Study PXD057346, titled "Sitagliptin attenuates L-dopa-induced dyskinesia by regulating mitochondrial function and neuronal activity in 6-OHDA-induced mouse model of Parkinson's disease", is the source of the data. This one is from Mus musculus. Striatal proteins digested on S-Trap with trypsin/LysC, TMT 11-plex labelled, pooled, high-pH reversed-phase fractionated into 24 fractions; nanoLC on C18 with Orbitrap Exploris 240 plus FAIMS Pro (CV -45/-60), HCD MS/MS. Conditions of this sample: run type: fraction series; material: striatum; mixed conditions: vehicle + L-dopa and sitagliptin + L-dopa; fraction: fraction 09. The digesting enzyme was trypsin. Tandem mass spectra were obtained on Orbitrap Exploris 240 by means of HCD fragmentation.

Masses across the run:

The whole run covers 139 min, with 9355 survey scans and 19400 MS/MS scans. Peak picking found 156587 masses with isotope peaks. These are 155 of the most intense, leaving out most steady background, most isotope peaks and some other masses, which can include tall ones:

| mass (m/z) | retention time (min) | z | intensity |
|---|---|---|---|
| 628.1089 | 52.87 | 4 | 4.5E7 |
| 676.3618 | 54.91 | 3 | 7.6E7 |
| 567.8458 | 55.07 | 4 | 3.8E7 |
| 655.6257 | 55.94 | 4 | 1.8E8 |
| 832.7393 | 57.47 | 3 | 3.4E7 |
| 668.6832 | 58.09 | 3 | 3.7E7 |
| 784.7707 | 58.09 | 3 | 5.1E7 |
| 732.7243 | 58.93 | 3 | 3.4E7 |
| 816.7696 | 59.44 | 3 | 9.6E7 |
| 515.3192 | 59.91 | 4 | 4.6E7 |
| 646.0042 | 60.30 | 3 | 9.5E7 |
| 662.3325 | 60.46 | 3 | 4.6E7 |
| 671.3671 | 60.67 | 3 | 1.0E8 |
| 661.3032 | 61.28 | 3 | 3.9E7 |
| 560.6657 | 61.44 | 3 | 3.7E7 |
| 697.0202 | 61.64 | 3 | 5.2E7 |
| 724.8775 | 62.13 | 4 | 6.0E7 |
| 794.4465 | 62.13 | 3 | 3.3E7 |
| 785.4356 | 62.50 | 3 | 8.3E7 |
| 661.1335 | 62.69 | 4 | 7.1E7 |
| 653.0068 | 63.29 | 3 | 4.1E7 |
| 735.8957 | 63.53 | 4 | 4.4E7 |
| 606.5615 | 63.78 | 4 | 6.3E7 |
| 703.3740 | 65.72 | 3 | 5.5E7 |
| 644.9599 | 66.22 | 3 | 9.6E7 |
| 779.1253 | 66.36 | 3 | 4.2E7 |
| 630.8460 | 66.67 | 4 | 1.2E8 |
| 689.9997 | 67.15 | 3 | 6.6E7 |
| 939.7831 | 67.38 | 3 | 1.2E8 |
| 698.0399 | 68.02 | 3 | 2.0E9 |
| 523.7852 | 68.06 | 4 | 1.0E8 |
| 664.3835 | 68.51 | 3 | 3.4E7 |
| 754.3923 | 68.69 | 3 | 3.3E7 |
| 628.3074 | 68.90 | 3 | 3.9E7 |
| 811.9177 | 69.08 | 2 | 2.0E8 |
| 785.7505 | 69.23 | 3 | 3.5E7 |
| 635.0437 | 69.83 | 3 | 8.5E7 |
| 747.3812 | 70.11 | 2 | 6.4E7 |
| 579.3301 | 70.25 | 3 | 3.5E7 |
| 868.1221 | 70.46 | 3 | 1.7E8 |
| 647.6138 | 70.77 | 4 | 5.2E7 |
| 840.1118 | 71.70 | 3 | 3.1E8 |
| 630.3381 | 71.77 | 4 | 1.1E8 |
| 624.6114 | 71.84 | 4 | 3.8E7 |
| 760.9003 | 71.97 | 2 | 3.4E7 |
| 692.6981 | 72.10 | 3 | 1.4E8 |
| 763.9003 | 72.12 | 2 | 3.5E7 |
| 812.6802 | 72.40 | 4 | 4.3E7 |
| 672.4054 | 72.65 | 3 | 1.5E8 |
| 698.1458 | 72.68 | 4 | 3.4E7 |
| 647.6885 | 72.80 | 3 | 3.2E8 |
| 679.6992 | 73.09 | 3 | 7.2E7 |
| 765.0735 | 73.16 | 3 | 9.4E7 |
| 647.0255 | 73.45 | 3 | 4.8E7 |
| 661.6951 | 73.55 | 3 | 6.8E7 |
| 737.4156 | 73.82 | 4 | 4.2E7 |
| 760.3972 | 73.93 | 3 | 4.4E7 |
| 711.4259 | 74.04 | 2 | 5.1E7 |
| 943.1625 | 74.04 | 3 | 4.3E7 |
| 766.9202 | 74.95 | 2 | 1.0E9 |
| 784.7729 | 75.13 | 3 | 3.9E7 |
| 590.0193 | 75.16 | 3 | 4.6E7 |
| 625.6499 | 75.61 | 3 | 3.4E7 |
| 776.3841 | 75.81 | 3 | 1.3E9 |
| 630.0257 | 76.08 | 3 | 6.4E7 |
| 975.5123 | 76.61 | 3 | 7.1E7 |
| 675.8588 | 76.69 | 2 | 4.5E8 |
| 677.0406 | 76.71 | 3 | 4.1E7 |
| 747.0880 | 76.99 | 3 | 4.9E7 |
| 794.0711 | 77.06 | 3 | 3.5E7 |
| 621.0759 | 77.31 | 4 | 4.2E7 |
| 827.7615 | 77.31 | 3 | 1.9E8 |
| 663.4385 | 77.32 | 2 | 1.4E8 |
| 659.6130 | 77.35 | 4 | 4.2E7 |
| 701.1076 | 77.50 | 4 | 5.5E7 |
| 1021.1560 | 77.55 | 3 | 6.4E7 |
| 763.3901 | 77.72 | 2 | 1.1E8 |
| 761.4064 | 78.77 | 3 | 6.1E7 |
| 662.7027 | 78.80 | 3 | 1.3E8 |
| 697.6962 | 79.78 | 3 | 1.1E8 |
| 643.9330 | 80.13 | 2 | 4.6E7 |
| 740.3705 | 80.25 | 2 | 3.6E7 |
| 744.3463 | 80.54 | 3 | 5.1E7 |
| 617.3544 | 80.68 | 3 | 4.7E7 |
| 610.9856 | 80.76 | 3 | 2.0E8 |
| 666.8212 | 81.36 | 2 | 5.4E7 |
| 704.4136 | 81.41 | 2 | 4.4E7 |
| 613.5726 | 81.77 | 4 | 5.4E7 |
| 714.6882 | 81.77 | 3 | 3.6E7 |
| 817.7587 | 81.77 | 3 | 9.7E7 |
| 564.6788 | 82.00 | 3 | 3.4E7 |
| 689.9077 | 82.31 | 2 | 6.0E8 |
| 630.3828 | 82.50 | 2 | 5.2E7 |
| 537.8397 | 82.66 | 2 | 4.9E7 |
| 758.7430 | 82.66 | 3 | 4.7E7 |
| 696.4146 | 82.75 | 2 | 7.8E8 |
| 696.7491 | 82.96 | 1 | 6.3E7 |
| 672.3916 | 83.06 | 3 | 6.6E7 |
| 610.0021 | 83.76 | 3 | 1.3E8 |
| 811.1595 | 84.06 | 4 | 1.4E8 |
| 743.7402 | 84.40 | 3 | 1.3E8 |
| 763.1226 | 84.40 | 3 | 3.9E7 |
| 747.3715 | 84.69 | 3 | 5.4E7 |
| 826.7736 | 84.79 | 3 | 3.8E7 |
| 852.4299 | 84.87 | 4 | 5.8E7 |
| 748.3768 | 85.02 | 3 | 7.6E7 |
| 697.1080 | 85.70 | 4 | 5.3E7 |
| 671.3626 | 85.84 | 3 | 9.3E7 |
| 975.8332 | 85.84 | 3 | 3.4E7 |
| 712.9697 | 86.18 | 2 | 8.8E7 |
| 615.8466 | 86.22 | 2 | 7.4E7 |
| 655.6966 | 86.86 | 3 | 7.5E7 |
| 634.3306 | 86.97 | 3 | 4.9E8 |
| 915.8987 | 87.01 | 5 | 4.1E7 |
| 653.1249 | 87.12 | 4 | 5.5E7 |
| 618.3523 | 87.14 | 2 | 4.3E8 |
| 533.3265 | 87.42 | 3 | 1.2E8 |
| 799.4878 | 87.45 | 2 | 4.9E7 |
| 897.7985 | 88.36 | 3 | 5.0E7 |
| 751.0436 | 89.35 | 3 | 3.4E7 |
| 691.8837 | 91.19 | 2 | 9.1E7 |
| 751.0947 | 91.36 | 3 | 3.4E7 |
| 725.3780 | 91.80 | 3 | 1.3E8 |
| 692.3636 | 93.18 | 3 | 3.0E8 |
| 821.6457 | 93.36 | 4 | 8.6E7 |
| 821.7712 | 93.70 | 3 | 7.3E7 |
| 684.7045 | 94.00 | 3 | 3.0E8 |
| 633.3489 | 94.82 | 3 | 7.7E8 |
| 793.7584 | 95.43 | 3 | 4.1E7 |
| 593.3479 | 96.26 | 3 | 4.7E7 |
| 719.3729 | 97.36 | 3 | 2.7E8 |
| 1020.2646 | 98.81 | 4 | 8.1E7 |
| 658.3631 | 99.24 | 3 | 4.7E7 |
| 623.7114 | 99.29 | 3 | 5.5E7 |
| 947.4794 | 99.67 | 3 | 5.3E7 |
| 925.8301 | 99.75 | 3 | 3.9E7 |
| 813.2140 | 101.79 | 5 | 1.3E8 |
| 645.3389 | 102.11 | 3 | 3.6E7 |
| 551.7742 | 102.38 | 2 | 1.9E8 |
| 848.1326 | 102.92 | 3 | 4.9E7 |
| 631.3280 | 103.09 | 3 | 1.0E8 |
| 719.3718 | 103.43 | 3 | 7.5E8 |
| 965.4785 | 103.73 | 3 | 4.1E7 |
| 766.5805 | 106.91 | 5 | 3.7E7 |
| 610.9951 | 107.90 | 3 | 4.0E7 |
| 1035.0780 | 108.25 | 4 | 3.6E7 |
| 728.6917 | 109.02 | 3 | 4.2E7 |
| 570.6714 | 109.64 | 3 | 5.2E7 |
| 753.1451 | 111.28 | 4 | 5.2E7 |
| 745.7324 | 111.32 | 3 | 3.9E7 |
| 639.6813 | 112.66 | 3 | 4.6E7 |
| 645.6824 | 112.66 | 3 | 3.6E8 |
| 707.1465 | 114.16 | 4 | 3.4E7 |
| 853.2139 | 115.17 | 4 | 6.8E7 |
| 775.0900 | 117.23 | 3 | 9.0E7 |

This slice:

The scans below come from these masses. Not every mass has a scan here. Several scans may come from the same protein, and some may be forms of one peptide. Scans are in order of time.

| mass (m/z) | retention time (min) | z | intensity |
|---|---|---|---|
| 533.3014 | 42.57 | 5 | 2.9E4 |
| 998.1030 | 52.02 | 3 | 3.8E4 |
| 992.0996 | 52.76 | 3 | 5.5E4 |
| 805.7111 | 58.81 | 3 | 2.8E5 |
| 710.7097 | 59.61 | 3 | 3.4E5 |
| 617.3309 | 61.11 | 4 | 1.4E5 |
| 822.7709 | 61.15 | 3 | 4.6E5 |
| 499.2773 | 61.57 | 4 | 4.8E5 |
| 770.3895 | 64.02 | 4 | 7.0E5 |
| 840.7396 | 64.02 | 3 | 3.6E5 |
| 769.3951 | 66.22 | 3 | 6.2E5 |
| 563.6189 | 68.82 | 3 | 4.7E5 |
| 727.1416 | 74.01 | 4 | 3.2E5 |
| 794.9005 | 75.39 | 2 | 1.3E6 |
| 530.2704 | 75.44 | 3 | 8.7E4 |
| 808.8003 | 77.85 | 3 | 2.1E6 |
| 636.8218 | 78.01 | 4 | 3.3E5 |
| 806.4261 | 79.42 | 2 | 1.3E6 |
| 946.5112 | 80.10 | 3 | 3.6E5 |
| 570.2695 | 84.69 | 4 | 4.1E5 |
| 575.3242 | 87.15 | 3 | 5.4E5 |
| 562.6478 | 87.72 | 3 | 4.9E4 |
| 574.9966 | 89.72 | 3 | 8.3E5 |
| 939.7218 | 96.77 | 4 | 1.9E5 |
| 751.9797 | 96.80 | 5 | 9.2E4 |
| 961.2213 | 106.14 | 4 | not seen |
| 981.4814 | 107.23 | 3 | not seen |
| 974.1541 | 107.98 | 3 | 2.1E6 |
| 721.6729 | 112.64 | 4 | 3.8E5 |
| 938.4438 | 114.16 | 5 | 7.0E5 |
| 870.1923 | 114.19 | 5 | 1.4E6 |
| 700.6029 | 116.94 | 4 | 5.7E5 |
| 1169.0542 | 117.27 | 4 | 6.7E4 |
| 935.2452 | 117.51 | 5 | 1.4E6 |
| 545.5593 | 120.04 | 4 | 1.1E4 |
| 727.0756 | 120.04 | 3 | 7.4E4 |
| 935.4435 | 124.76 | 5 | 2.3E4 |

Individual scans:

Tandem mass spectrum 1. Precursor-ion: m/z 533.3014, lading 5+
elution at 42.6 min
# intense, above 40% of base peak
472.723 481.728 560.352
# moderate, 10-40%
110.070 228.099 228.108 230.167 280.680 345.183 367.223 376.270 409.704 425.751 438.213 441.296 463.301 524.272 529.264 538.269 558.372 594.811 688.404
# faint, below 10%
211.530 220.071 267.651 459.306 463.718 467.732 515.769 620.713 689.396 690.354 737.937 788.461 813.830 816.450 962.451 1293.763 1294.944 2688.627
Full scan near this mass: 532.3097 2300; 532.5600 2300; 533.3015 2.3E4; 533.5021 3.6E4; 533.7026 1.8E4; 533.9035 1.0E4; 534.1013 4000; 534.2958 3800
Best match: (tmt)-HHGQEGSILVTK(tmt)VEEPSK(tmt)
Assignment confidence: firm
Ions assigned: Imm-H = 110.070 | intact tag = 230.167 | y3^2 = 280.680 | b4^2 = 345.183 | b1 = 367.223 | y1 = 376.270 | b5^2 = 409.704 | b6^2 = 438.213 | int(TK(tmt)-H2O) = 441.296 | int(TK(tmt)) = 459.306 | y2 = 463.301 | b7-H2O^2 = 472.723 | b7^2 = 481.728 | b8-H2O^2 = 529.264 | b8^2 = 538.269 | int(VTK(tmt)) = 558.372 | y3 = 560.352 | b9^2 = 594.811 | y8^2 = 688.404 | y4 = 689.396 | y9^2 = 737.937 | b7 = 962.451

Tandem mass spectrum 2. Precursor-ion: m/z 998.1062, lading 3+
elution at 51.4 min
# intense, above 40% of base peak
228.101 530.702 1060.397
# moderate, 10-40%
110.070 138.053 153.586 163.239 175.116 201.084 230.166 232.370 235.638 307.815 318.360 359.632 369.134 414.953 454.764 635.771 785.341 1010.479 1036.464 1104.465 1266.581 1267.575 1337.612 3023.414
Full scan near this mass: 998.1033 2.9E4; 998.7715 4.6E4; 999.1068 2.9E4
Best match: (tmt)-SC(cam)HGNC(cam)DPIQQEAGGGETVVTFEDR
Assignment confidence: good
Ions assigned: Imm-H = 110.070 | y1 = 175.116 | int(EA) = 201.084 | intact tag = 230.166 | b7^2 = 530.702 | b9^2 = 635.771 | b5 = 785.341 | b7 = 1060.397 | y12 = 1266.581 | y12 isotope = 1267.575 | y13 = 1337.612

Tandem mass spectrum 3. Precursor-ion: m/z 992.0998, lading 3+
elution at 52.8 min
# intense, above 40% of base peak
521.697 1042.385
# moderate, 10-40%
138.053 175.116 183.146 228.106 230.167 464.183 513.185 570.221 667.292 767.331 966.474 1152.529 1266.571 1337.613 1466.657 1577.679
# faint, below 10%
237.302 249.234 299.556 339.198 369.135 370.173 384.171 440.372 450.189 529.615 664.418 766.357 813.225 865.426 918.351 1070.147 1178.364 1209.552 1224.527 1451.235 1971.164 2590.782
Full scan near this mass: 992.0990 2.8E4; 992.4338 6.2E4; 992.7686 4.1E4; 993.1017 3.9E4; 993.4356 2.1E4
Against scan 2, this peptide measures about 18.02 Da lighter. Shared peaks include that scan's y1, y12 and y13. Moved by the same mass, divided by the ion's charge: scan 2's b5 to 767.331, b7 to 1042.385, b7^2 to 521.697.
Best match: (tmt)-S(-h2o)C(cam)HGNC(cam)DPIQQEAGGGETVVTFEDR
Assignment confidence: good
Ions assigned: y1 = 175.116 | intact tag = 230.167 | int(PIQ) = 339.198 | b5^2 = 384.171 | b6^2 = 464.183 | b7-NH3^2 = 513.185 | b7^2 = 521.697 | b8^2 = 570.221 | y5 = 667.292 | y6 = 766.357 | b5 = 767.331 | y7 = 865.426 | y8 = 966.474 | b7 = 1042.385 | y10 = 1152.529 | y11 = 1209.552 | y12 = 1266.571 | y13 = 1337.613 | y14 = 1466.657 | y15-NH3 = 1577.679

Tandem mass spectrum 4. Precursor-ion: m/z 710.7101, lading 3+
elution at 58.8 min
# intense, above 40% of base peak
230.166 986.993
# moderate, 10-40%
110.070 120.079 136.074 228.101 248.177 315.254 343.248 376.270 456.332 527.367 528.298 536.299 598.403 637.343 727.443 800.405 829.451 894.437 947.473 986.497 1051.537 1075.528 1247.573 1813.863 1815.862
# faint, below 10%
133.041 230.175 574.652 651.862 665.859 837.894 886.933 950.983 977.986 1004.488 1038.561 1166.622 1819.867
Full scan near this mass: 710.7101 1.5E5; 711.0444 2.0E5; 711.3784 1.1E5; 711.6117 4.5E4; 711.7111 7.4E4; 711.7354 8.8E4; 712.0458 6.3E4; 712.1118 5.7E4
Best match: (tmt)-ILAAERGDAGFYTC(cam)K(tmt)
Assignment confidence: firm
Ions assigned: Imm-F = 120.079 | Imm-C(cam) = 133.041 | Imm-Y = 136.074 | intact tag = 230.166 | a1 = 315.254 | b1 = 343.248 | y1 = 376.270 | b2 = 456.332 | b3 = 527.367 | b8^2 = 528.298 | y2 = 536.299 | b4 = 598.403 | y3 = 637.343 | b11^2 = 665.859 | b5 = 727.443 | y4 = 800.405 | y13^2 = 837.894 | y14^2 = 894.437 | y5 = 947.473 | y6 = 1004.488 | b8-NH3 = 1038.561 | y7 = 1075.528 | b10-NH3 = 1166.622 | y9 = 1247.573

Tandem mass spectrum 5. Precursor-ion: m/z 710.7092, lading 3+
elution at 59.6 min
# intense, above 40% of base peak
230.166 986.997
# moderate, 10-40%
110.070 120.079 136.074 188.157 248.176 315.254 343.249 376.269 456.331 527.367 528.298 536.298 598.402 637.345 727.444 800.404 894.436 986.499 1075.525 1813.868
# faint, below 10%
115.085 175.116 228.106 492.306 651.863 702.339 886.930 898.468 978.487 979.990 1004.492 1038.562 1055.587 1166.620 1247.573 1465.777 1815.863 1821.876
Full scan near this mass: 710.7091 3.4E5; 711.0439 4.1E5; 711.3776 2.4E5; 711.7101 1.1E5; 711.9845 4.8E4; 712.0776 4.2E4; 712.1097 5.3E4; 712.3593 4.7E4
Same precursor as scan 4. Recurring here: scan 4's y1, y2, y3, y4, y6, y7, y9 and y14^2.
Best match: (tmt)-ILAAERGDAGFYTC(cam)K(tmt)
Assignment confidence: firm
Ions assigned: Imm-F = 120.079 | Imm-Y = 136.074 | intact tag = 230.166 | a1 = 315.254 | b1 = 343.249 | y1 = 376.269 | b2 = 456.331 | b3 = 527.367 | b8^2 = 528.298 | y2 = 536.298 | b4 = 598.402 | y3 = 637.345 | y10^2 = 702.339 | b5 = 727.444 | y4 = 800.404 | y14^2 = 894.436 | y6 = 1004.492 | b8-NH3 = 1038.562 | b8 = 1055.587 | y7 = 1075.525 | b10-NH3 = 1166.620 | y9 = 1247.573

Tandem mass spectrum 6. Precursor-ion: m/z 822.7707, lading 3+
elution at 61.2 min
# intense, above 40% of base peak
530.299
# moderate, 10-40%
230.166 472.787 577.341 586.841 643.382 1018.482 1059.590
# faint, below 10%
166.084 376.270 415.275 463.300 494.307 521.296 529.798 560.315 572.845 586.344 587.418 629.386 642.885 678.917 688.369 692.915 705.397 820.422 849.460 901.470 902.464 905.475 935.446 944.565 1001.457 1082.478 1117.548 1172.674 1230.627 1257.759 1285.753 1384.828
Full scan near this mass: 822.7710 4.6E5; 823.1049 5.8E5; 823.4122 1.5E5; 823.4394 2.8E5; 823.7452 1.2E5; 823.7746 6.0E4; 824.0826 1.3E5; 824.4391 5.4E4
Best match: (tmt)-K(tmt)LEDDILVM(ox)DDQNSK(tmt)
Assignment confidence: firm
Ions assigned: intact tag = 230.166 | y1 = 376.270 | b3^2 = 415.275 | y2 = 463.300 | b4^2 = 472.787 | b5-H2O^2 = 521.296 | b5^2 = 530.299 | y3-NH3 = 560.315 | y3 = 577.341 | b6^2 = 586.841 | b1 = 587.418 | b7^2 = 643.382 | y4-NH3 = 688.369 | b8^2 = 692.915 | y4 = 705.397 | y5 = 820.422 | y6 = 935.446 | b4 = 944.565 | y7-CH4SO = 1018.482 | b5 = 1059.590 | y7 = 1082.478 | y8-CH4SO = 1117.548 | b6 = 1172.674 | y9-CH4SO = 1230.627 | a7 = 1257.759 | b7 = 1285.753 | b8 = 1384.828

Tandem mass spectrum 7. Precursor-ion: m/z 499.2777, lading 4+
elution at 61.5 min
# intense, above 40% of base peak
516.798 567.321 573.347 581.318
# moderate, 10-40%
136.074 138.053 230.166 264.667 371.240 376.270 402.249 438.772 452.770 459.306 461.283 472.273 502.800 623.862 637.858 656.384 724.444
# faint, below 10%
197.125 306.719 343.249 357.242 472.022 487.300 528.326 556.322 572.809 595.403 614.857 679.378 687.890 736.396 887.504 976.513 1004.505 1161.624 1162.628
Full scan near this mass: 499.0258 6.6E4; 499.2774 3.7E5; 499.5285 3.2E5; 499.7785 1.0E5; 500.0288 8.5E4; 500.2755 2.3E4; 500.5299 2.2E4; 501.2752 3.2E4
Best match: (tmt)-LLREYQELM(ox)NT(-h2o)K(tmt)
Assignment confidence: good
Ions assigned: Imm-Y = 136.074 | intact tag = 230.166 | b3^2 = 306.719 | b1 = 343.249 | b4^2 = 371.240 | y1 = 376.270 | b5^2 = 452.770 | y2 = 459.306 | b6^2 = 516.798 | y3-NH3 = 556.322 | b7-NH3^2 = 572.809 | y3 = 573.347 | b7^2 = 581.318 | b3-NH3 = 595.403 | b8^2 = 637.858 | y4-CH4SO = 656.384 | b4-NH3 = 724.444 | b5-NH3 = 887.504 | b7 = 1161.624 | b7 isotope = 1162.628

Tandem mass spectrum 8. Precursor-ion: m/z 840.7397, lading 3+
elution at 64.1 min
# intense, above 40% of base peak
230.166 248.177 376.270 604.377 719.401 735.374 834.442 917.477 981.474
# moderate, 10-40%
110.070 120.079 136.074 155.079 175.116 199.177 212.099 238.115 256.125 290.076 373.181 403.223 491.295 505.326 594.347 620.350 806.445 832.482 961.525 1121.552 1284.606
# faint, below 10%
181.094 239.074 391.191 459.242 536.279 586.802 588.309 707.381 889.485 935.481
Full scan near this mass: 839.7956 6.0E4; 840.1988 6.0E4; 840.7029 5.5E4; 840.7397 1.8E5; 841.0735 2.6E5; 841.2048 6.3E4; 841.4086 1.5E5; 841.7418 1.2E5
Best match: FK(tmt)DDVM(ox)PGTYC(cam)EIDLDK(tmt)
Assignment confidence: firm
Ions assigned: Imm-F = 120.079 | Imm-Y = 136.074 | int(PG) = 155.079 | intact tag = 230.166 | int(PGT-H2O) = 238.115 | int(PGT) = 256.125 | int(C(cam)E) = 290.076 | y1 = 376.270 | y2 = 491.295 | b2 = 505.326 | int(K(tmt)DD) = 588.309 | y3 = 604.377 | b3 = 620.350 | a4 = 707.381 | y4 = 719.401 | b4 = 735.374 | a5 = 806.445 | y5 = 832.482 | b5 = 834.442 | b6-CH4SO = 917.477 | y6 = 961.525 | b6 = 981.474 | y7 = 1121.552 | y8 = 1284.606

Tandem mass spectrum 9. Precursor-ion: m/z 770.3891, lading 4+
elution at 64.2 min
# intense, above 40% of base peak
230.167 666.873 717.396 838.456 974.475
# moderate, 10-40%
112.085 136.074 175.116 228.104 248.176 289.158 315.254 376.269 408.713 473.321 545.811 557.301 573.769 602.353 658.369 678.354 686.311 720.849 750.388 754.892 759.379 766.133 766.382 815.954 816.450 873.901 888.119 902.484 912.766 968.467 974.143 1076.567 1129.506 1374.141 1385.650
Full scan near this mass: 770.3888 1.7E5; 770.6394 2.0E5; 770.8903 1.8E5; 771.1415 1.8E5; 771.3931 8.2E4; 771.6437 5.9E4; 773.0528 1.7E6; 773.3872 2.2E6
Best match: (tmt)-ITC(cam)EK(tmt)LETLEQENSELERENR
Assignment confidence: firm
Ions assigned: Imm-R-NH3 = 112.085 | y1 = 175.116 | intact tag = 230.167 | y2 = 289.158 | a1 = 315.254 | y6^2 = 408.713 | b5^2 = 545.811 | y9^2 = 573.769 | b6^2 = 602.353 | b7^2 = 666.873 | y5-NH3 = 686.311 | b8^2 = 717.396 | p-NH3^4 = 766.133 | p-NH3^4 isotope = 766.382 | b10^2 = 838.456 | y14^2 = 873.901 | b11^2 = 902.484 | y20^3 = 912.766 | y9-NH3 = 1129.506

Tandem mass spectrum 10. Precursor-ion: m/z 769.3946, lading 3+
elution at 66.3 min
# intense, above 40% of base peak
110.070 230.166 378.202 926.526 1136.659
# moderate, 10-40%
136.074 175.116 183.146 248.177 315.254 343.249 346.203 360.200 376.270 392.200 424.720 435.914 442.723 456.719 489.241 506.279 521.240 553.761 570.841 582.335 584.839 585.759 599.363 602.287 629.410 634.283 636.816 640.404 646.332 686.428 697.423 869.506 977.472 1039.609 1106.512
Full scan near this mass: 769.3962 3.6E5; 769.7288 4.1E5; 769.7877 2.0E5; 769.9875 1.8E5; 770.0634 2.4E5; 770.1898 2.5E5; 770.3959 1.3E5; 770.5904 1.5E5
Best match: (tmt)-IS(-h2o)M(ox)SHEEEPLGTAGPLALAR
Assignment confidence: tentative
Other possibilities: (tmt)-ISM(ox)S(-h2o)HEEEPLGTAGPLALAR - tentative
Ions assigned under the best match: Imm-H = 110.070 | y1 = 175.116 | intact tag = 230.166 | a1 = 315.254 | b1 = 343.249 | b5^2 = 392.200 | b6^2 = 456.719 | b7^2 = 521.240 | b4-CH4SO = 582.335 | b8^2 = 585.759 | b9^2 = 634.283 | y6 = 640.404 | b4 = 646.332 | y7 = 697.423 | y9 = 869.506 | y10 = 926.526 | b7-CH4SO = 977.472 | y11 = 1039.609 | b8-CH4SO = 1106.512 | y12 = 1136.659

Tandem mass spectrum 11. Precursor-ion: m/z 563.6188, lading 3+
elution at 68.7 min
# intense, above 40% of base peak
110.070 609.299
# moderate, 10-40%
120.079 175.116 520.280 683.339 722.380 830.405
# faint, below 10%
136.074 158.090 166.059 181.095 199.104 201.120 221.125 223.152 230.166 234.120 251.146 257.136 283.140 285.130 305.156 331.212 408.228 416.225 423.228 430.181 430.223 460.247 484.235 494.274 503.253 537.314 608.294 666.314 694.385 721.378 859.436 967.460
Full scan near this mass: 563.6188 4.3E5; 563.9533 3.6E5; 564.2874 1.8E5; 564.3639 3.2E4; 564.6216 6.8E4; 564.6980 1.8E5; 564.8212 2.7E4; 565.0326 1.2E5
Best match: (tmt)-TYDIHFYPTFR
Assignment confidence: firm
Ions assigned: Imm-H = 110.070 | Imm-F = 120.079 | Imm-Y = 136.074 | y1-NH3 = 158.090 | y1 = 175.116 | int(PT-H2O) = 181.095 | int(PT) = 199.104 | int(IH-CO) = 223.152 | intact tag = 230.166 | int(IH) = 251.146 | int(HF-CO) = 257.136 | int(HF) = 285.130 | y2-NH3 = 305.156 | b1 = 331.212 | y3 = 423.228 | b5^2 = 430.223 | y7^2 = 484.235 | b2 = 494.274 | y4-NH3 = 503.253 | y4 = 520.280 | b3 = 609.299 | y5-NH3 = 666.314 | y5 = 683.339 | a4 = 694.385 | b4 = 722.380 | y6 = 830.405 | b5 = 859.436 | y7 = 967.460

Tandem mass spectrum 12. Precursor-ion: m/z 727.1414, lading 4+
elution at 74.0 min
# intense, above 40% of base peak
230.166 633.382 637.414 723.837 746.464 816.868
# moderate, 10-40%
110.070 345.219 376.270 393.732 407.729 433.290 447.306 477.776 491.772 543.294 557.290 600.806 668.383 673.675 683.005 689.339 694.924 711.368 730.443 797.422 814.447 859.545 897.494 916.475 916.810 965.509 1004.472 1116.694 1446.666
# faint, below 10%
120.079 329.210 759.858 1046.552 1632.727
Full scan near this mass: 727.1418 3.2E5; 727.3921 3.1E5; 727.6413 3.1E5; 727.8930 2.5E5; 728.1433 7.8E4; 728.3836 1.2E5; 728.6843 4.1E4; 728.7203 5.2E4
Best match: (tmt)-LGREEPAMSMDAN(deam)GK(tmt)IIWAK(tmt)
Assignment confidence: firm
Ions assigned: intact tag = 230.166 | y1 = 376.270 | b5^2 = 407.729 | y2 = 447.306 | b7^2 = 491.772 | b8^2 = 557.290 | b9^2 = 600.806 | y3 = 633.382 | y7^2 = 637.414 | b4-NH3 = 668.383 | b15^3 = 683.005 | y8^2 = 694.924 | b11^2 = 723.837 | y9^2 = 730.443 | y4 = 746.464 | b5-NH3 = 797.422 | b5 = 814.447 | b13^2 = 816.868 | y5 = 859.545 | b7-NH3 = 965.509 | y15^2 = 1046.552 | b11 = 1446.666 | b13 = 1632.727

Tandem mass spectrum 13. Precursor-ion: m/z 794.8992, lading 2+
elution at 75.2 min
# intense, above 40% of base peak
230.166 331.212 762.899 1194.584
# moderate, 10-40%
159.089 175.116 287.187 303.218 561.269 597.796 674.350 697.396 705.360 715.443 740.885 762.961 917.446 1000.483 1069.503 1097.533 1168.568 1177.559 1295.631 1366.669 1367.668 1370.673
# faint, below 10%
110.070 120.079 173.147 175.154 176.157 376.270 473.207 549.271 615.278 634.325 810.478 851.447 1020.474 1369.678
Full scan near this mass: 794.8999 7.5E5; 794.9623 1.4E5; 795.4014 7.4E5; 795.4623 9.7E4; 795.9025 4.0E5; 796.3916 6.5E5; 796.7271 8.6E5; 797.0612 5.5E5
Best match: (tmt)-TPPM(ox)GWLAWER
Assignment confidence: firm
Ions assigned: Imm-W = 159.089 | y1 = 175.116 | intact tag = 230.166 | a1 = 303.218 | b1 = 331.212 | y3-NH3 = 473.207 | y4 = 561.269 | y5 = 674.350 | p-CH4SO^2 = 762.899 | b6-CH4SO = 851.447 | y7 = 917.446 | y8-CH4SO = 1000.483 | y9-CH4SO = 1097.533 | y10-CH4SO = 1194.584

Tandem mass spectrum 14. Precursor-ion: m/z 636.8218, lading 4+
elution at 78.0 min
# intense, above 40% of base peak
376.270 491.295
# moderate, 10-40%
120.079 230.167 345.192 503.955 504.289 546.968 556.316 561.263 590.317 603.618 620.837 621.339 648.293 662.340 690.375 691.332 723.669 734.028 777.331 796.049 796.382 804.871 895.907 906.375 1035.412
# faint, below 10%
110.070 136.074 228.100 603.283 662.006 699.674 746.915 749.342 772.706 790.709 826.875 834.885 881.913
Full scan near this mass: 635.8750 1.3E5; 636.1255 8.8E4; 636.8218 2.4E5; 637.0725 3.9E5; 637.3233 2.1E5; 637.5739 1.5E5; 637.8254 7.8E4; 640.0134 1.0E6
Best match: (tmt)-DTDSEEEIREAFRVFDK(tmt)
Assignment confidence: firm
Ions assigned: Imm-F = 120.079 | intact tag = 230.167 | b1 = 345.192 | y1 = 376.270 | y2 = 491.295 | y10^3 = 503.955 | y10^3 isotope = 504.289 | y11^3 = 546.968 | y7^2 = 556.316 | b3 = 561.263 | b13^3 = 603.283 | b13^3 isotope = 603.618 | y8^2 = 620.837 | y3-NH3 = 621.339 | b4 = 648.293 | y14^3 = 662.006 | y14^3 isotope = 662.340 | y9-NH3^2 = 690.375 | b16^3 = 723.669 | y16^3 = 734.028 | y10-NH3^2 = 746.915 | a5 = 749.342 | b5 = 777.331 | b13-NH3^2 = 895.907 | b6 = 906.375 | b7 = 1035.412

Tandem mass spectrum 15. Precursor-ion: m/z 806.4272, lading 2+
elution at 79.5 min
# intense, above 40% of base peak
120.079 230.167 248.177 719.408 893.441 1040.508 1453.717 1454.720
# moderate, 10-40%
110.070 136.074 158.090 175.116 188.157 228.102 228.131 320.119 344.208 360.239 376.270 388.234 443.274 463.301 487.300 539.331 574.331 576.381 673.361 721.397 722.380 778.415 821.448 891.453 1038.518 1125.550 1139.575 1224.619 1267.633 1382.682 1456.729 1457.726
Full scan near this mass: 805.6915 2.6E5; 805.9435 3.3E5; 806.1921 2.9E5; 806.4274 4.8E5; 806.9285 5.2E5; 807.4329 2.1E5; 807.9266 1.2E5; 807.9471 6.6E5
Best match: (tmt)-GTVSFGDFVQVAR
Assignment confidence: firm
Ions assigned: Imm-F = 120.079 | y1-NH3 = 158.090 | y1 = 175.116 | int(VQ) = 228.131 | intact tag = 230.167 | int(FGD) = 320.119 | a2 = 360.239 | b2 = 388.234 | b3 = 487.300 | b4 = 574.331 | y6 = 719.408 | b5 = 721.397 | b6 = 778.415 | y8 = 891.453 | b7 = 893.441 | y9 = 1038.518 | b8 = 1040.508 | y10 = 1125.550 | b9 = 1139.575 | y11 = 1224.619 | b10 = 1267.633

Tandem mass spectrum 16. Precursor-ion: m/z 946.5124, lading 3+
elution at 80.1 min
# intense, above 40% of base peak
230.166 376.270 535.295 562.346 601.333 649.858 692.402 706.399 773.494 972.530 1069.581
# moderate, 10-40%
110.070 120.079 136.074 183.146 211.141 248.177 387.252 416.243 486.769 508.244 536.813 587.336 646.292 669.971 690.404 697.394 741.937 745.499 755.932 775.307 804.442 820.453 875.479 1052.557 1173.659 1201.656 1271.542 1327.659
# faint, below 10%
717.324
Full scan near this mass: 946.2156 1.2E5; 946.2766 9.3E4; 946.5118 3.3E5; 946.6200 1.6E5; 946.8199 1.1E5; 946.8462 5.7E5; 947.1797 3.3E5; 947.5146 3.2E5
Best match: (tmt)-WK(tmt)PW(ox)EPLVEEPPANQWK(tmt)
Assignment confidence: fair
Other possibilities: (tmt)-WK(tmt)P(ox)WEPLVEEPPANQWK(tmt) - speculative
Ions assigned under the best match: int(PL-CO) = 183.146 | int(PL) = 211.141 | intact tag = 230.166 | y1 = 376.270 | b2^2 = 387.252 | b1 = 416.243 | y6^2 = 486.769 | int(PPANQ) = 508.244 | y7^2 = 535.295 | b4^2 = 536.813 | y2 = 562.346 | b5^2 = 601.333 | b6^2 = 649.858 | y3 = 690.404 | b7-H2O^2 = 697.394 | b7^2 = 706.399 | a2 = 745.499 | b8^2 = 755.932 | b2 = 773.494 | y4 = 804.442 | b9^2 = 820.453 | y5 = 875.479 | y6 = 972.530 | y7-NH3 = 1052.557 | y7 = 1069.581 | a5 = 1173.659 | b5 = 1201.656 | y9 = 1327.659

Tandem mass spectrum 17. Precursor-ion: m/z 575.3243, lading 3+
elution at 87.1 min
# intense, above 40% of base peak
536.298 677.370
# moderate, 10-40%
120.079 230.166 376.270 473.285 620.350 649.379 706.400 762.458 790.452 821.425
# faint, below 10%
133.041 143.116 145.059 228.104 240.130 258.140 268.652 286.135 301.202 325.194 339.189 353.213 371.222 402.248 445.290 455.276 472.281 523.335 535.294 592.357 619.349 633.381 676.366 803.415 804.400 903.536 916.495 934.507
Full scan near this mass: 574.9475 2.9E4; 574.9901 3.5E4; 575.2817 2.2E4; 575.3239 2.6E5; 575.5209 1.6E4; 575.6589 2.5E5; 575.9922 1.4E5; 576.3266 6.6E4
Best match: (tmt)-ATAFGILN(deam)GLC(cam)K(tmt)
Assignment confidence: firm
Ions assigned: Imm-F = 120.079 | Imm-C(cam) = 133.041 | intact tag = 230.166 | y2^2 = 268.652 | int(LN(deam)G) = 286.135 | b1 = 301.202 | y3^2 = 325.194 | y1 = 376.270 | b2 = 402.248 | a3 = 445.290 | b3-H2O = 455.276 | b3 = 473.285 | y2 = 536.298 | a4 = 592.357 | b4 = 620.350 | y3 = 649.379 | b5 = 677.370 | y4 = 706.400 | a6 = 762.458 | b6 = 790.452 | y5-NH3 = 804.400 | y5 = 821.425 | b7 = 903.536 | y6 = 934.507

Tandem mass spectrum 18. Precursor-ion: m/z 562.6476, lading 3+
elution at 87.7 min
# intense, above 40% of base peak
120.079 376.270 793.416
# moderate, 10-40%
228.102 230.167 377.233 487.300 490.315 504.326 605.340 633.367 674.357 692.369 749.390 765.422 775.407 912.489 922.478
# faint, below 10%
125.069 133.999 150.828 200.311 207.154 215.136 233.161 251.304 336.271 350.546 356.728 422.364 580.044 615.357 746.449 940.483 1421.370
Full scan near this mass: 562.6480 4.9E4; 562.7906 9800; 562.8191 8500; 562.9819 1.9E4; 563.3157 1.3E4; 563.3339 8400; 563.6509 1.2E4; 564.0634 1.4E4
Best match: (tmt)-FIN(deam)STFLEQK(tmt)
Assignment confidence: firm
Ions assigned: Imm-F = 120.079 | intact tag = 230.167 | y1 = 376.270 | b1 = 377.233 | y2-NH3 = 487.300 | b2 = 490.315 | y2 = 504.326 | b3 = 605.340 | y3-H2O = 615.357 | y3 = 633.367 | b4-H2O = 674.357 | b4 = 692.369 | y4 = 746.449 | a5 = 765.422 | b5-H2O = 775.407 | b5 = 793.416 | a6 = 912.489 | b6-H2O = 922.478 | b6 = 940.483

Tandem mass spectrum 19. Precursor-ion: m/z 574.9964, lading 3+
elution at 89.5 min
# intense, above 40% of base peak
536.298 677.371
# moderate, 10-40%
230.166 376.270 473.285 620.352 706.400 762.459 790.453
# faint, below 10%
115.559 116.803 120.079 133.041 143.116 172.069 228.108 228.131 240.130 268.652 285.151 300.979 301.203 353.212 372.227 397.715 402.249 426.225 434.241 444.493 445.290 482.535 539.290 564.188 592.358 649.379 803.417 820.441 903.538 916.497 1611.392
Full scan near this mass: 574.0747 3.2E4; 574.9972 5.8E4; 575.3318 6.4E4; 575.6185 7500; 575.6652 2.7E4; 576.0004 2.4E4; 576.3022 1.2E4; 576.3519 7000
Relative to scan 17, this peptide measures about 0.98 Da lighter. Shared peaks include scan 17's b5, b6, b7, y1, y2, y2^2, y3 and y4. Moved by the same mass: that scan's y5 to 820.441.
Best match: (tmt)-ATAFGILNGLC(cam)K(tmt)
Assignment confidence: firm
Ions assigned: Imm-F = 120.079 | Imm-C(cam) = 133.041 | int(NG) = 172.069 | int(LN) = 228.131 | intact tag = 230.166 | y2^2 = 268.652 | int(LNG) = 285.151 | b1 = 301.203 | y1 = 376.270 | b2 = 402.249 | a3 = 445.290 | b3 = 473.285 | y2 = 536.298 | a4 = 592.358 | b4 = 620.352 | y3 = 649.379 | b5 = 677.371 | y4 = 706.400 | a6 = 762.459 | b6 = 790.453 | y5-NH3 = 803.417 | y5 = 820.441 | b7 = 903.538 | y6-NH3 = 916.497

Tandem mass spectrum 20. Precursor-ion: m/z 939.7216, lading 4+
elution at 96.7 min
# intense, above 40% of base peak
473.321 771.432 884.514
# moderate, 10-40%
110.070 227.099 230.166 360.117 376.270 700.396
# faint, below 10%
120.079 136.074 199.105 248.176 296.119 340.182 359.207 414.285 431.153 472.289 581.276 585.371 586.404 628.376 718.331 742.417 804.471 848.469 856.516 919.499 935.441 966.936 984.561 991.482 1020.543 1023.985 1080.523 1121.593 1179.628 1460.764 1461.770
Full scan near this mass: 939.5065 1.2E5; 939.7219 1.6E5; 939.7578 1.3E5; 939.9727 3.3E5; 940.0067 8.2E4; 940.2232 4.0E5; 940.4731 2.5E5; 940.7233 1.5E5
Best match: (tmt)-ELLDALPM(ox)DAYTHGC(cam)ILHPELTTDSMIPK(tmt)
Assignment confidence: firm
Ions assigned: Imm-H = 110.070 | Imm-Y = 136.074 | int(PE-CO) = 199.105 | int(PE) = 227.099 | intact tag = 230.166 | int(PEL) = 340.182 | b1 = 359.207 | int(PM(ox)D) = 360.117 | y1 = 376.270 | int(PM(ox)DA) = 431.153 | b2 = 472.289 | y2 = 473.321 | b3 = 585.371 | y3 = 586.404 | b4 = 700.396 | b5 = 771.432 | y5 = 804.471 | a6 = 856.516 | b6 = 884.514 | y6 = 919.499 | b15^2 = 966.936 | y7 = 1020.543 | y8 = 1121.593 | b9-CH4SO = 1179.628 | y11 = 1460.764 | y11 isotope = 1461.770

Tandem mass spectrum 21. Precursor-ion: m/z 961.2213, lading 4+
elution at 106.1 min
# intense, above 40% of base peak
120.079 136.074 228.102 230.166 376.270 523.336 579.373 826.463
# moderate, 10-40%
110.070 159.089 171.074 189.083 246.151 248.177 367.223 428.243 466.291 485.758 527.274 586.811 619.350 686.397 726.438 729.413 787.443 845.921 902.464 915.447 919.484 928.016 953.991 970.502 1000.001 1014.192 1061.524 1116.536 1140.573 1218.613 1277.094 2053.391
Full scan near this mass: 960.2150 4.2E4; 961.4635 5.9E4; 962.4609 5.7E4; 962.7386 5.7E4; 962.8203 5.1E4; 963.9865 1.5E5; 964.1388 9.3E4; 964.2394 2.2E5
Best match: (tmt)-HVLFEDTFFDK(tmt)C(cam)YFEDVTSTDTYFK(tmt)
Assignment confidence: good
Ions assigned: Imm-H = 110.070 | Imm-F = 120.079 | Imm-Y = 136.074 | int(TS-H2O) = 171.074 | int(TS) = 189.083 | intact tag = 230.166 | b1 = 367.223 | y1 = 376.270 | b5^2 = 428.243 | b2 = 466.291 | b6^2 = 485.758 | y2 = 523.336 | b7-H2O^2 = 527.274 | b3 = 579.373 | y3 = 686.397 | b4 = 726.438 | y4 = 787.443 | y5 = 902.464 | b11^2 = 919.484 | b6 = 970.502 | b8 = 1218.613

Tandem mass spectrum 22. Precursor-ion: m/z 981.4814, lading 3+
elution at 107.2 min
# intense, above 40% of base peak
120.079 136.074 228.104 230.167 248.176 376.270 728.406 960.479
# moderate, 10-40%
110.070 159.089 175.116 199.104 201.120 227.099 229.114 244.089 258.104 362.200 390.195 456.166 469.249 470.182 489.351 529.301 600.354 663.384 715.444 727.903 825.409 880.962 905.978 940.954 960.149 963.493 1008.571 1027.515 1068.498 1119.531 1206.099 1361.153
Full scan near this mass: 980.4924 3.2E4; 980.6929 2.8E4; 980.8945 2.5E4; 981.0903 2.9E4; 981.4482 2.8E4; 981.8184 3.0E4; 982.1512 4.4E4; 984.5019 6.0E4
Best match: (tmt)-C(cam)LEQQTEM(ox)RVQLLQDLQDFFR
Assignment confidence: good
Ions assigned: Imm-F = 120.079 | y1 = 175.116 | intact tag = 230.167 | a1 = 362.200 | b1 = 390.195 | y3 = 469.249 | y6 = 825.409 | p-CH4SO^3 = 960.149 | p-CH4SO^3 isotope = 960.479 | y8 = 1068.498

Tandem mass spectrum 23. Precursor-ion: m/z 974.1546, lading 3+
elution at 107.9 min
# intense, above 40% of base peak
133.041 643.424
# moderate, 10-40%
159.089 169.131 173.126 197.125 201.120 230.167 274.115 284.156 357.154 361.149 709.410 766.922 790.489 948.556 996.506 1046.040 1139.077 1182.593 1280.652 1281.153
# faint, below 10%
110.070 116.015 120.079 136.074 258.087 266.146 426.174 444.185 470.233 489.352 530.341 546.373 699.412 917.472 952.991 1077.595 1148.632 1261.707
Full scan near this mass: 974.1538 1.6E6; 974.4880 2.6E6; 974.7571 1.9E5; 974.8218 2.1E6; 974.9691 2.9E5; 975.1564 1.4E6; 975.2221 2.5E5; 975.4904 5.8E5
Best match: no confident match

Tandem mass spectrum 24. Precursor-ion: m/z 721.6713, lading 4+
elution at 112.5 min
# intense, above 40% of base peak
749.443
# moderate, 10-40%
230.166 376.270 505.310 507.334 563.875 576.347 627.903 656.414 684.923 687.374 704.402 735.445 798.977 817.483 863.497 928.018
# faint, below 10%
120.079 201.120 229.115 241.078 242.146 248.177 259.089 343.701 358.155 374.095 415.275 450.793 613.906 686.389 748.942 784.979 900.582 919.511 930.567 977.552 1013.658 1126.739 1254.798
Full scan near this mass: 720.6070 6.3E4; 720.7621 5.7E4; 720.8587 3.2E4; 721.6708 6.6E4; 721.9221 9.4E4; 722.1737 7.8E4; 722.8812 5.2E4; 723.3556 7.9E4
Best match: (tmt)-K(tmt)LEALLQGGEVEEVILQAEK(tmt)
Assignment confidence: firm
Ions assigned: int(EV-CO) = 201.120 | int(EV) = 229.115 | intact tag = 230.166 | int(EE-H2O) = 241.078 | int(LQ) = 242.146 | int(EE) = 259.089 | y4-H2O^2 = 343.701 | int(EVE) = 358.155 | y1 = 376.270 | b3^2 = 415.275 | b4^2 = 450.793 | y2 = 505.310 | b5^2 = 507.334 | b6^2 = 563.875 | y3 = 576.347 | b7^2 = 627.903 | b8^2 = 656.414 | b9^2 = 684.923 | y4-H2O = 686.389 | y4-NH3 = 687.374 | y4 = 704.402 | b10^2 = 749.443 | b11^2 = 798.977 | y5 = 817.483 | b12^2 = 863.497 | b4 = 900.582 | b13-NH3^2 = 919.511 | b13^2 = 928.018 | y6 = 930.567 | b14^2 = 977.552 | b5 = 1013.658 | b6 = 1126.739 | b7 = 1254.798

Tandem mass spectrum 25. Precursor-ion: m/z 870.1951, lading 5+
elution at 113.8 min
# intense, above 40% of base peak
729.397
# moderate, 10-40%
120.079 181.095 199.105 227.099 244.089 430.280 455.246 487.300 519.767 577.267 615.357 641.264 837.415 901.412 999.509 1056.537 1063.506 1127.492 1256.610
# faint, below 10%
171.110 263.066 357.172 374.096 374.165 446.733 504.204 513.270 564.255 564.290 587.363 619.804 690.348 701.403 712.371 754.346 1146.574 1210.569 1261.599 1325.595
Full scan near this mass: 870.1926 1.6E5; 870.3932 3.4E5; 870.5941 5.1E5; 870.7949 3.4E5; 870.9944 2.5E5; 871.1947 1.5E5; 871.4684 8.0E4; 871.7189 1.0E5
Best match: (tmt)-SLGQNPTEAELQDM(ox)INEVDADGNGTIDFPEFLTMM(diox)AR
Assignment confidence: speculative
Other possibilities: (tmt)-SLGQNPTEAELQDM(ox)INEVDADGNGTIDFPEFLTM(diox)MAR - speculative
Ions assigned under the best match: Imm-F = 120.079 | int(LG) = 171.110 | int(PT-H2O) = 181.095 | int(PT) = 199.105 | int(PE) = 227.099 | int(QD) = 244.089 | int(DM(ox)) = 263.066 | int(LQD) = 357.172 | int(FPE) = 374.165 | b2 = 430.280 | b3 = 487.300 | int(LQDM(ox)) = 504.204 | y9^2 = 564.255 | a4 = 587.363 | b4 = 615.357 | y5 = 641.264 | a5 = 701.403 | b5-NH3 = 712.371 | b5 = 729.397 | y6 = 754.346 | y7 = 901.412 | b8 = 1056.537 | b10 = 1256.610

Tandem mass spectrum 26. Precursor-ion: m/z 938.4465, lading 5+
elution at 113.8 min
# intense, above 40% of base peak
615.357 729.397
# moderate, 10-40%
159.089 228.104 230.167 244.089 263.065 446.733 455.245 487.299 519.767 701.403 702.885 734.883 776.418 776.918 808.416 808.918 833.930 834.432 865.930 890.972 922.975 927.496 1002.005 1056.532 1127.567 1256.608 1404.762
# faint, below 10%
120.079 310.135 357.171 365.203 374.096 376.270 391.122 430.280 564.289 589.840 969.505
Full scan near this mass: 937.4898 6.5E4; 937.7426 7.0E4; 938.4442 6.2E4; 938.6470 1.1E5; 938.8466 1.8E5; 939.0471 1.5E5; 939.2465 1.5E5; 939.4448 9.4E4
Best match: (tmt)-SLGQNPTEAELQDM(ox)INEVDADGNGTIDFPEFLTM(ox)MARK(tmt)
Assignment confidence: tentative
Other possibilities: (tmt)-SLGQNPTEAELQDM(ox)INEVDADGNGTIDFPEFLTMM(ox)ARK(tmt) - tentative
Ions assigned under the best match: Imm-F = 120.079 | intact tag = 230.167 | int(QD) = 244.089 | int(DM(ox)) = 263.065 | int(LQD) = 357.171 | y1 = 376.270 | int(QDM(ox)) = 391.122 | b2 = 430.280 | b3 = 487.299 | b4 = 615.357 | a5 = 701.403 | y10-CH4SO^2 = 702.885 | b5 = 729.397 | y10^2 = 734.883 | y11-CH4SO^2 = 776.418 | y11-CH4SO^2 isotope = 776.918 | y11^2 = 808.416 | y11^2 isotope = 808.918 | y12-CH4SO^2 = 833.930 | y12-CH4SO^2 isotope = 834.432 | y12^2 = 865.930 | b7 = 927.496 | b8 = 1056.532 | b9 = 1127.567 | b10 = 1256.608 | y10-CH4SO = 1404.762

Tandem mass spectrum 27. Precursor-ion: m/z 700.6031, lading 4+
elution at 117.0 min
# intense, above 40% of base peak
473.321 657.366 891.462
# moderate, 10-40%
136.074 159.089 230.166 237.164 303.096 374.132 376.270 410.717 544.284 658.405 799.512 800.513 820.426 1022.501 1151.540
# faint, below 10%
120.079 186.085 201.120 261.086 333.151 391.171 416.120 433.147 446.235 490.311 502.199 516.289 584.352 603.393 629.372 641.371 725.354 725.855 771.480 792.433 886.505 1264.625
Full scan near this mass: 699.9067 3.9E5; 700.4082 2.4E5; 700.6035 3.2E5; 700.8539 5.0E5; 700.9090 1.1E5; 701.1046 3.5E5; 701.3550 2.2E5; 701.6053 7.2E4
Best match: (tmt)-EGQLYAMELQGFWMDIGQPK(tmt)
Assignment confidence: firm
Ions assigned: Imm-F = 120.079 | Imm-Y = 136.074 | Imm-W = 159.089 | int(GQ) = 186.085 | intact tag = 230.166 | y2^2 = 237.164 | int(ME) = 261.086 | int(QGF) = 333.151 | y1 = 376.270 | int(GFW) = 391.171 | int(WMD) = 433.147 | int(LQGF) = 446.235 | y2 = 473.321 | a3 = 516.289 | b3 = 544.284 | y3-NH3 = 584.352 | a4 = 629.372 | y4-NH3 = 641.371 | b4 = 657.366 | y5 = 771.480 | a5 = 792.433 | b5 = 820.426 | y6 = 886.505 | b6 = 891.462 | b7 = 1022.501 | b8 = 1151.540 | b9 = 1264.625

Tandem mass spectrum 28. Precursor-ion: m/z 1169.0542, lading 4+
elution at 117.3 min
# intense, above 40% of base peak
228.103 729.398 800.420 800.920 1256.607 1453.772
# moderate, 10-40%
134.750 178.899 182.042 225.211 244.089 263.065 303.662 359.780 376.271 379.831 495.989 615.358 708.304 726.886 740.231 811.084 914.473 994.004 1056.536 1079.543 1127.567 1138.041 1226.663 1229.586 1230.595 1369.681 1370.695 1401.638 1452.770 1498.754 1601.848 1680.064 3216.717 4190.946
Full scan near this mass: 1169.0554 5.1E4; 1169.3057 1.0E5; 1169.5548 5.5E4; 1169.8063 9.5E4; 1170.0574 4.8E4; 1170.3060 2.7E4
Best match: (tmt)-SLGQNPTEAELQDM(ox)INEVDADGNGTIDFPEFLTMMARK(tmt) as its M+1 isotope
Assignment confidence: tentative
Other possibilities: (tmt)-SLGQNPTEAELQDM(ox)INEVDADGN(deam)GTIDFPEFLTMMARK(tmt) - speculative; (tmt)-SLGQNPTEAELQDM(ox)IN(deam)EVDADGNGTIDFPEFLTMMARK(tmt) - speculative; (tmt)-SLGQNPTEAELQ(deam)DM(ox)INEVDADGNGTIDFPEFLTMMARK(tmt) - speculative
Ions assigned under the best match: int(QD) = 244.089 | int(DM(ox)) = 263.065 | y1 = 376.271 | b4 = 615.358 | y10^2 = 726.886 | b5 = 729.398 | y11^2 = 800.420 | y11^2 isotope = 800.920 | y13^2 = 914.473 | b8 = 1056.536 | b9 = 1127.567 | y8 = 1226.663 | y20^2 = 1229.586 | b10 = 1256.607 | b11 = 1369.681 | b11 isotope = 1370.695 | y10 = 1452.770 | y10 isotope = 1453.772

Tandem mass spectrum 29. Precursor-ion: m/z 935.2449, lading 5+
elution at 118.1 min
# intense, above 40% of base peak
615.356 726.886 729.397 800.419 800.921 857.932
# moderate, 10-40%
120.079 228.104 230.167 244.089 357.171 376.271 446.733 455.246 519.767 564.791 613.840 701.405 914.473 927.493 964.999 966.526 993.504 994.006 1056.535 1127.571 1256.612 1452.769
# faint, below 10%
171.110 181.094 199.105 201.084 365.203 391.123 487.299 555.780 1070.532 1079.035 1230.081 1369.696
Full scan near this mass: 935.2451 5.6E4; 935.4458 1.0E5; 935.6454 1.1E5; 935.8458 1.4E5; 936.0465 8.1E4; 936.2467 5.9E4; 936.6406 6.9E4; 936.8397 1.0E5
Best match: (tmt)-SLGQNPTEAELQDM(ox)INEVDADGNGTIDFPEFLTMMARK(tmt)
Assignment confidence: good
Ions assigned: Imm-F = 120.079 | int(LG) = 171.110 | int(PT-H2O) = 181.094 | int(PT) = 199.105 | int(EA) = 201.084 | intact tag = 230.167 | int(QD) = 244.089 | int(LQD) = 357.171 | y1 = 376.271 | int(QDM(ox)) = 391.123 | b3 = 487.299 | y8^2 = 613.840 | b4 = 615.356 | a5 = 701.405 | y10^2 = 726.886 | b5 = 729.397 | y11^2 = 800.419 | y11^2 isotope = 800.921 | y12^2 = 857.932 | y13^2 = 914.473 | b7 = 927.493 | y14^2 = 964.999 | y6 = 966.526 | y15^2 = 993.504 | y15^2 isotope = 994.006 | b8 = 1056.535 | y17-NH3^2 = 1070.532 | y17^2 = 1079.035 | b9 = 1127.571 | b10 = 1256.612 | b11 = 1369.696 | y10 = 1452.769

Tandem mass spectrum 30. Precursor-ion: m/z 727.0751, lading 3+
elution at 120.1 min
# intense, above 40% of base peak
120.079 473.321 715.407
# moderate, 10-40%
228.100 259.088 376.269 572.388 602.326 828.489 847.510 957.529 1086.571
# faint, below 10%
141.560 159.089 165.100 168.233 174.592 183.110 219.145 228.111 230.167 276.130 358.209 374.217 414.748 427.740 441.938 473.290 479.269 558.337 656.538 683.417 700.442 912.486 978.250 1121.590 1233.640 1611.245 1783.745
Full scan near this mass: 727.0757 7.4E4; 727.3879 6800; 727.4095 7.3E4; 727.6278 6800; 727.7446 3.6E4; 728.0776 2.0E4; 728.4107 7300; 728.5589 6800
Best match: (tmt)-GSVELLEEFVFQVPK(tmt)
Assignment confidence: firm
Ions assigned: Imm-F = 120.079 | intact tag = 230.167 | int(EE) = 259.088 | int(FQ) = 276.130 | b2 = 374.217 | y1 = 376.269 | y2 = 473.321 | y3 = 572.388 | b4 = 602.326 | y4-NH3 = 683.417 | y4 = 700.442 | b5 = 715.407 | b6 = 828.489 | y5 = 847.510 | b7 = 957.529 | b8 = 1086.571 | b9 = 1233.640

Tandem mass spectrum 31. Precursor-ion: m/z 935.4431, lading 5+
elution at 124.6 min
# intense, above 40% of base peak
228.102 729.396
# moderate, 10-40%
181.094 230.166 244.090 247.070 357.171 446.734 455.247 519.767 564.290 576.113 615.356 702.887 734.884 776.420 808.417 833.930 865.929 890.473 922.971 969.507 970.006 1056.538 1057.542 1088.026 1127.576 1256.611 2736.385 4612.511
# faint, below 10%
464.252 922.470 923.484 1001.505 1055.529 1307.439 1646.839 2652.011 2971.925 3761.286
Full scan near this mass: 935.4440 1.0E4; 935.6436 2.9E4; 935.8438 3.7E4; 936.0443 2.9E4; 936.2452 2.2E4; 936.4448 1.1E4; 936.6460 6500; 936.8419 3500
Against scan 29, this peptide measures about 0.99 Da heavier. Shared peaks include scan 29's b4, b5, b8, b9 and b10.
Best match: (tmt)-SLGQNPTEAELQDMINEVDADGN(deam)GTIDFPEFLTM(ox)MARK(tmt)
Assignment confidence: fair
Other possibilities: (tmt)-SLGQNPTEAELQDMIN(deam)EVDADGNGTIDFPEFLTM(ox)MARK(tmt) - speculative; (tmt)-SLGQNPTEAELQDMINEVDADGNGTIDFPEFLTM(ox)MARK(tmt) as its M+1 isotope - speculative; (tmt)-SLGQNPTEAELQDMINEVDADGNGTIDFPEFLTMM(ox)ARK(tmt) as its M+1 isotope - speculative
Ions assigned under the best match: intact tag = 230.166 | int(ADG) = 244.090 | int(LQD) = 357.171 | b4 = 615.356 | y10-CH4SO^2 = 702.887 | b5 = 729.396 | y10^2 = 734.884 | y11-CH4SO^2 = 776.420 | y11^2 = 808.417 | y12-CH4SO^2 = 833.930 | y12^2 = 865.929 | y13-CH4SO^2 = 890.473 | y13^2 = 922.470 | y13^2 isotope = 922.971 | y15-CH4SO^2 = 969.507 | y15-CH4SO^2 isotope = 970.006 | y15^2 = 1001.505 | b8 = 1056.538 | b8 isotope = 1057.542 | b9 = 1127.576 | b10 = 1256.611

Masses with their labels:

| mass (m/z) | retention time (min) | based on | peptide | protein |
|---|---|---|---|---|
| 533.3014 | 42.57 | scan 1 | (tmt)-HHGQEGSILVTK(tmt)VEEPSK(tmt) | Gmppb |
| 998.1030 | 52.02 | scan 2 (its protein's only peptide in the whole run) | (tmt)-SC(cam)HGNC(cam)DPIQQEAGGGETVVTFEDR | Cacna1e (rests on one peptide) |
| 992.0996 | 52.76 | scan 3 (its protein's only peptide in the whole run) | (tmt)-S(-h2o)C(cam)HGNC(cam)DPIQQEAGGGETVVTFEDR | Cacna1e (rests on one peptide) |
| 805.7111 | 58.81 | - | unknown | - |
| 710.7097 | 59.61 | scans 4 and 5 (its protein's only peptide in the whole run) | (tmt)-ILAAERGDAGFYTC(cam)K(tmt) | Speg (rests on one peptide) |
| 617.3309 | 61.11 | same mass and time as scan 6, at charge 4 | (tmt)-K(tmt)LEDDILVM(ox)DDQNSK(tmt) | Myh11 |
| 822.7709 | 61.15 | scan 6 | (tmt)-K(tmt)LEDDILVM(ox)DDQNSK(tmt) | Myh11 |
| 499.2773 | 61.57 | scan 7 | (tmt)-LLREYQELM(ox)NT(-h2o)K(tmt) | KRT5 of Homo sapiens (or a close relative), a contaminant |
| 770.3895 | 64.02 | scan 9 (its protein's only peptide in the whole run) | (tmt)-ITC(cam)EK(tmt)LETLEQENSELERENR | Ccdc88a (rests on one peptide) |
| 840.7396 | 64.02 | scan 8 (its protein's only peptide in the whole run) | FK(tmt)DDVM(ox)PGTYC(cam)EIDLDK(tmt) | Tm9sf3 (rests on one peptide) |
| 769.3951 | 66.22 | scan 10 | (tmt)-IS(-h2o)M(ox)SHEEEPLGTAGPLALAR (site uncertain) | Gmppb |
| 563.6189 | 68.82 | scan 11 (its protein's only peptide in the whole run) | (tmt)-TYDIHFYPTFR | Qsox2 (rests on one peptide) |
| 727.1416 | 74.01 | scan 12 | (tmt)-LGREEPAMSMDAN(deam)GK(tmt)IIWAK(tmt) | Copb2 |
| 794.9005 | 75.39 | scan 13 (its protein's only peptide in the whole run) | (tmt)-TPPM(ox)GWLAWER | Naga (rests on one peptide) |
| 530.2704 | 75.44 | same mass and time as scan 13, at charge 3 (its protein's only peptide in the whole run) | (tmt)-TPPM(ox)GWLAWER | Naga (rests on one peptide) |
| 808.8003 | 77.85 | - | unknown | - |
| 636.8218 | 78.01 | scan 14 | (tmt)-DTDSEEEIREAFRVFDK(tmt) | Calm1 (or a close relative) |
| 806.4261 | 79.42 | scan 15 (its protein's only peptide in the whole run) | (tmt)-GTVSFGDFVQVAR | Stxbp4 (rests on one peptide) |
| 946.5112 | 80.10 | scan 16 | (tmt)-WK(tmt)PW(ox)EPLVEEPPANQWK(tmt) (uncertain) | Ndufa5, if the peptide is right |
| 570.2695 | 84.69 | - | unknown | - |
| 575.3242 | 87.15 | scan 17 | (tmt)-ATAFGILN(deam)GLC(cam)K(tmt) | Sv2b |
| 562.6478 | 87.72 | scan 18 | (tmt)-FIN(deam)STFLEQK(tmt) | Sv2b |
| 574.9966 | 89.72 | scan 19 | (tmt)-ATAFGILNGLC(cam)K(tmt) | Sv2b |
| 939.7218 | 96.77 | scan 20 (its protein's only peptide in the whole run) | (tmt)-ELLDALPM(ox)DAYTHGC(cam)ILHPELTTDSMIPK(tmt) | Gdap1l1 (rests on one peptide) |
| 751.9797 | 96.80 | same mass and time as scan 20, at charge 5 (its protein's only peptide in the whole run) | (tmt)-ELLDALPM(ox)DAYTHGC(cam)ILHPELTTDSMIPK(tmt) | Gdap1l1 (rests on one peptide) |
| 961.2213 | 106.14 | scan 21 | (tmt)-HVLFEDTFFDK(tmt)C(cam)YFEDVTSTDTYFK(tmt) | Sv2b |
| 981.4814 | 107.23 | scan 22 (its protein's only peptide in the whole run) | (tmt)-C(cam)LEQQTEM(ox)RVQLLQDLQDFFR | Srgap1 (rests on one peptide) |
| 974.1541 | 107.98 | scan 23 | unknown | - |
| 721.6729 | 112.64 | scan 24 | (tmt)-K(tmt)LEALLQGGEVEEVILQAEK(tmt) | Ndufa5 |
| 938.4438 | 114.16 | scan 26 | (tmt)-SLGQNPTEAELQDM(ox)INEVDADGNGTIDFPEFLTM(ox)MARK(tmt) (site uncertain) | Calm1 |
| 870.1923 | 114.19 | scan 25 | (tmt)-SLGQNPTEAELQDM(ox)INEVDADGNGTIDFPEFLTMM(diox)AR (only a guess) | Calm1, if the peptide is right |
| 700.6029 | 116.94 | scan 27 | (tmt)-EGQLYAMELQGFWMDIGQPK(tmt) | Gmppb |
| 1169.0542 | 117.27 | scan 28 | (tmt)-SLGQNPTEAELQDM(ox)INEVDADGNGTIDFPEFLTMMARK(tmt) as its M+1 isotope (uncertain) | Calm1 |
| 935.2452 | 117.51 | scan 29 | (tmt)-SLGQNPTEAELQDM(ox)INEVDADGNGTIDFPEFLTMMARK(tmt) | Calm1 |
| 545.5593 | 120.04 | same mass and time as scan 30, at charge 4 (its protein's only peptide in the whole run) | (tmt)-GSVELLEEFVFQVPK(tmt) | Ints15 (rests on one peptide) |
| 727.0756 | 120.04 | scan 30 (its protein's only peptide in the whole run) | (tmt)-GSVELLEEFVFQVPK(tmt) | Ints15 (rests on one peptide) |
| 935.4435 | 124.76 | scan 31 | (tmt)-SLGQNPTEAELQDMINEVDADGN(deam)GTIDFPEFLTM(ox)MARK(tmt) (modification uncertain) | Calm1 |

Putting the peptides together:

- Scans 1, 10 and 27: 3 peptides of Mannose-1-phosphate guanylyltransferase catalytic subunit beta (Gmppb, Q8BTZ7). These scans cover residues 75-94, 126-143 and 204-223 of its 360 residues.
- Scans 14, 26, 28, 29 and 31: 2 peptides of Calmodulin-1 (Calm1, P0DP26). These scans cover residues 39-76 and 79-95 of its 149 residues. 1 of the peptides could also come from a close relative. Scan 25 may belong here too.
- Scans 17, 18, 19 and 21: 3 peptides of Synaptic vesicle glycoprotein 2B (Sv2b, Q8BG39). These scans cover residues 466-490, 514-523 and 624-635 of its 683 residues.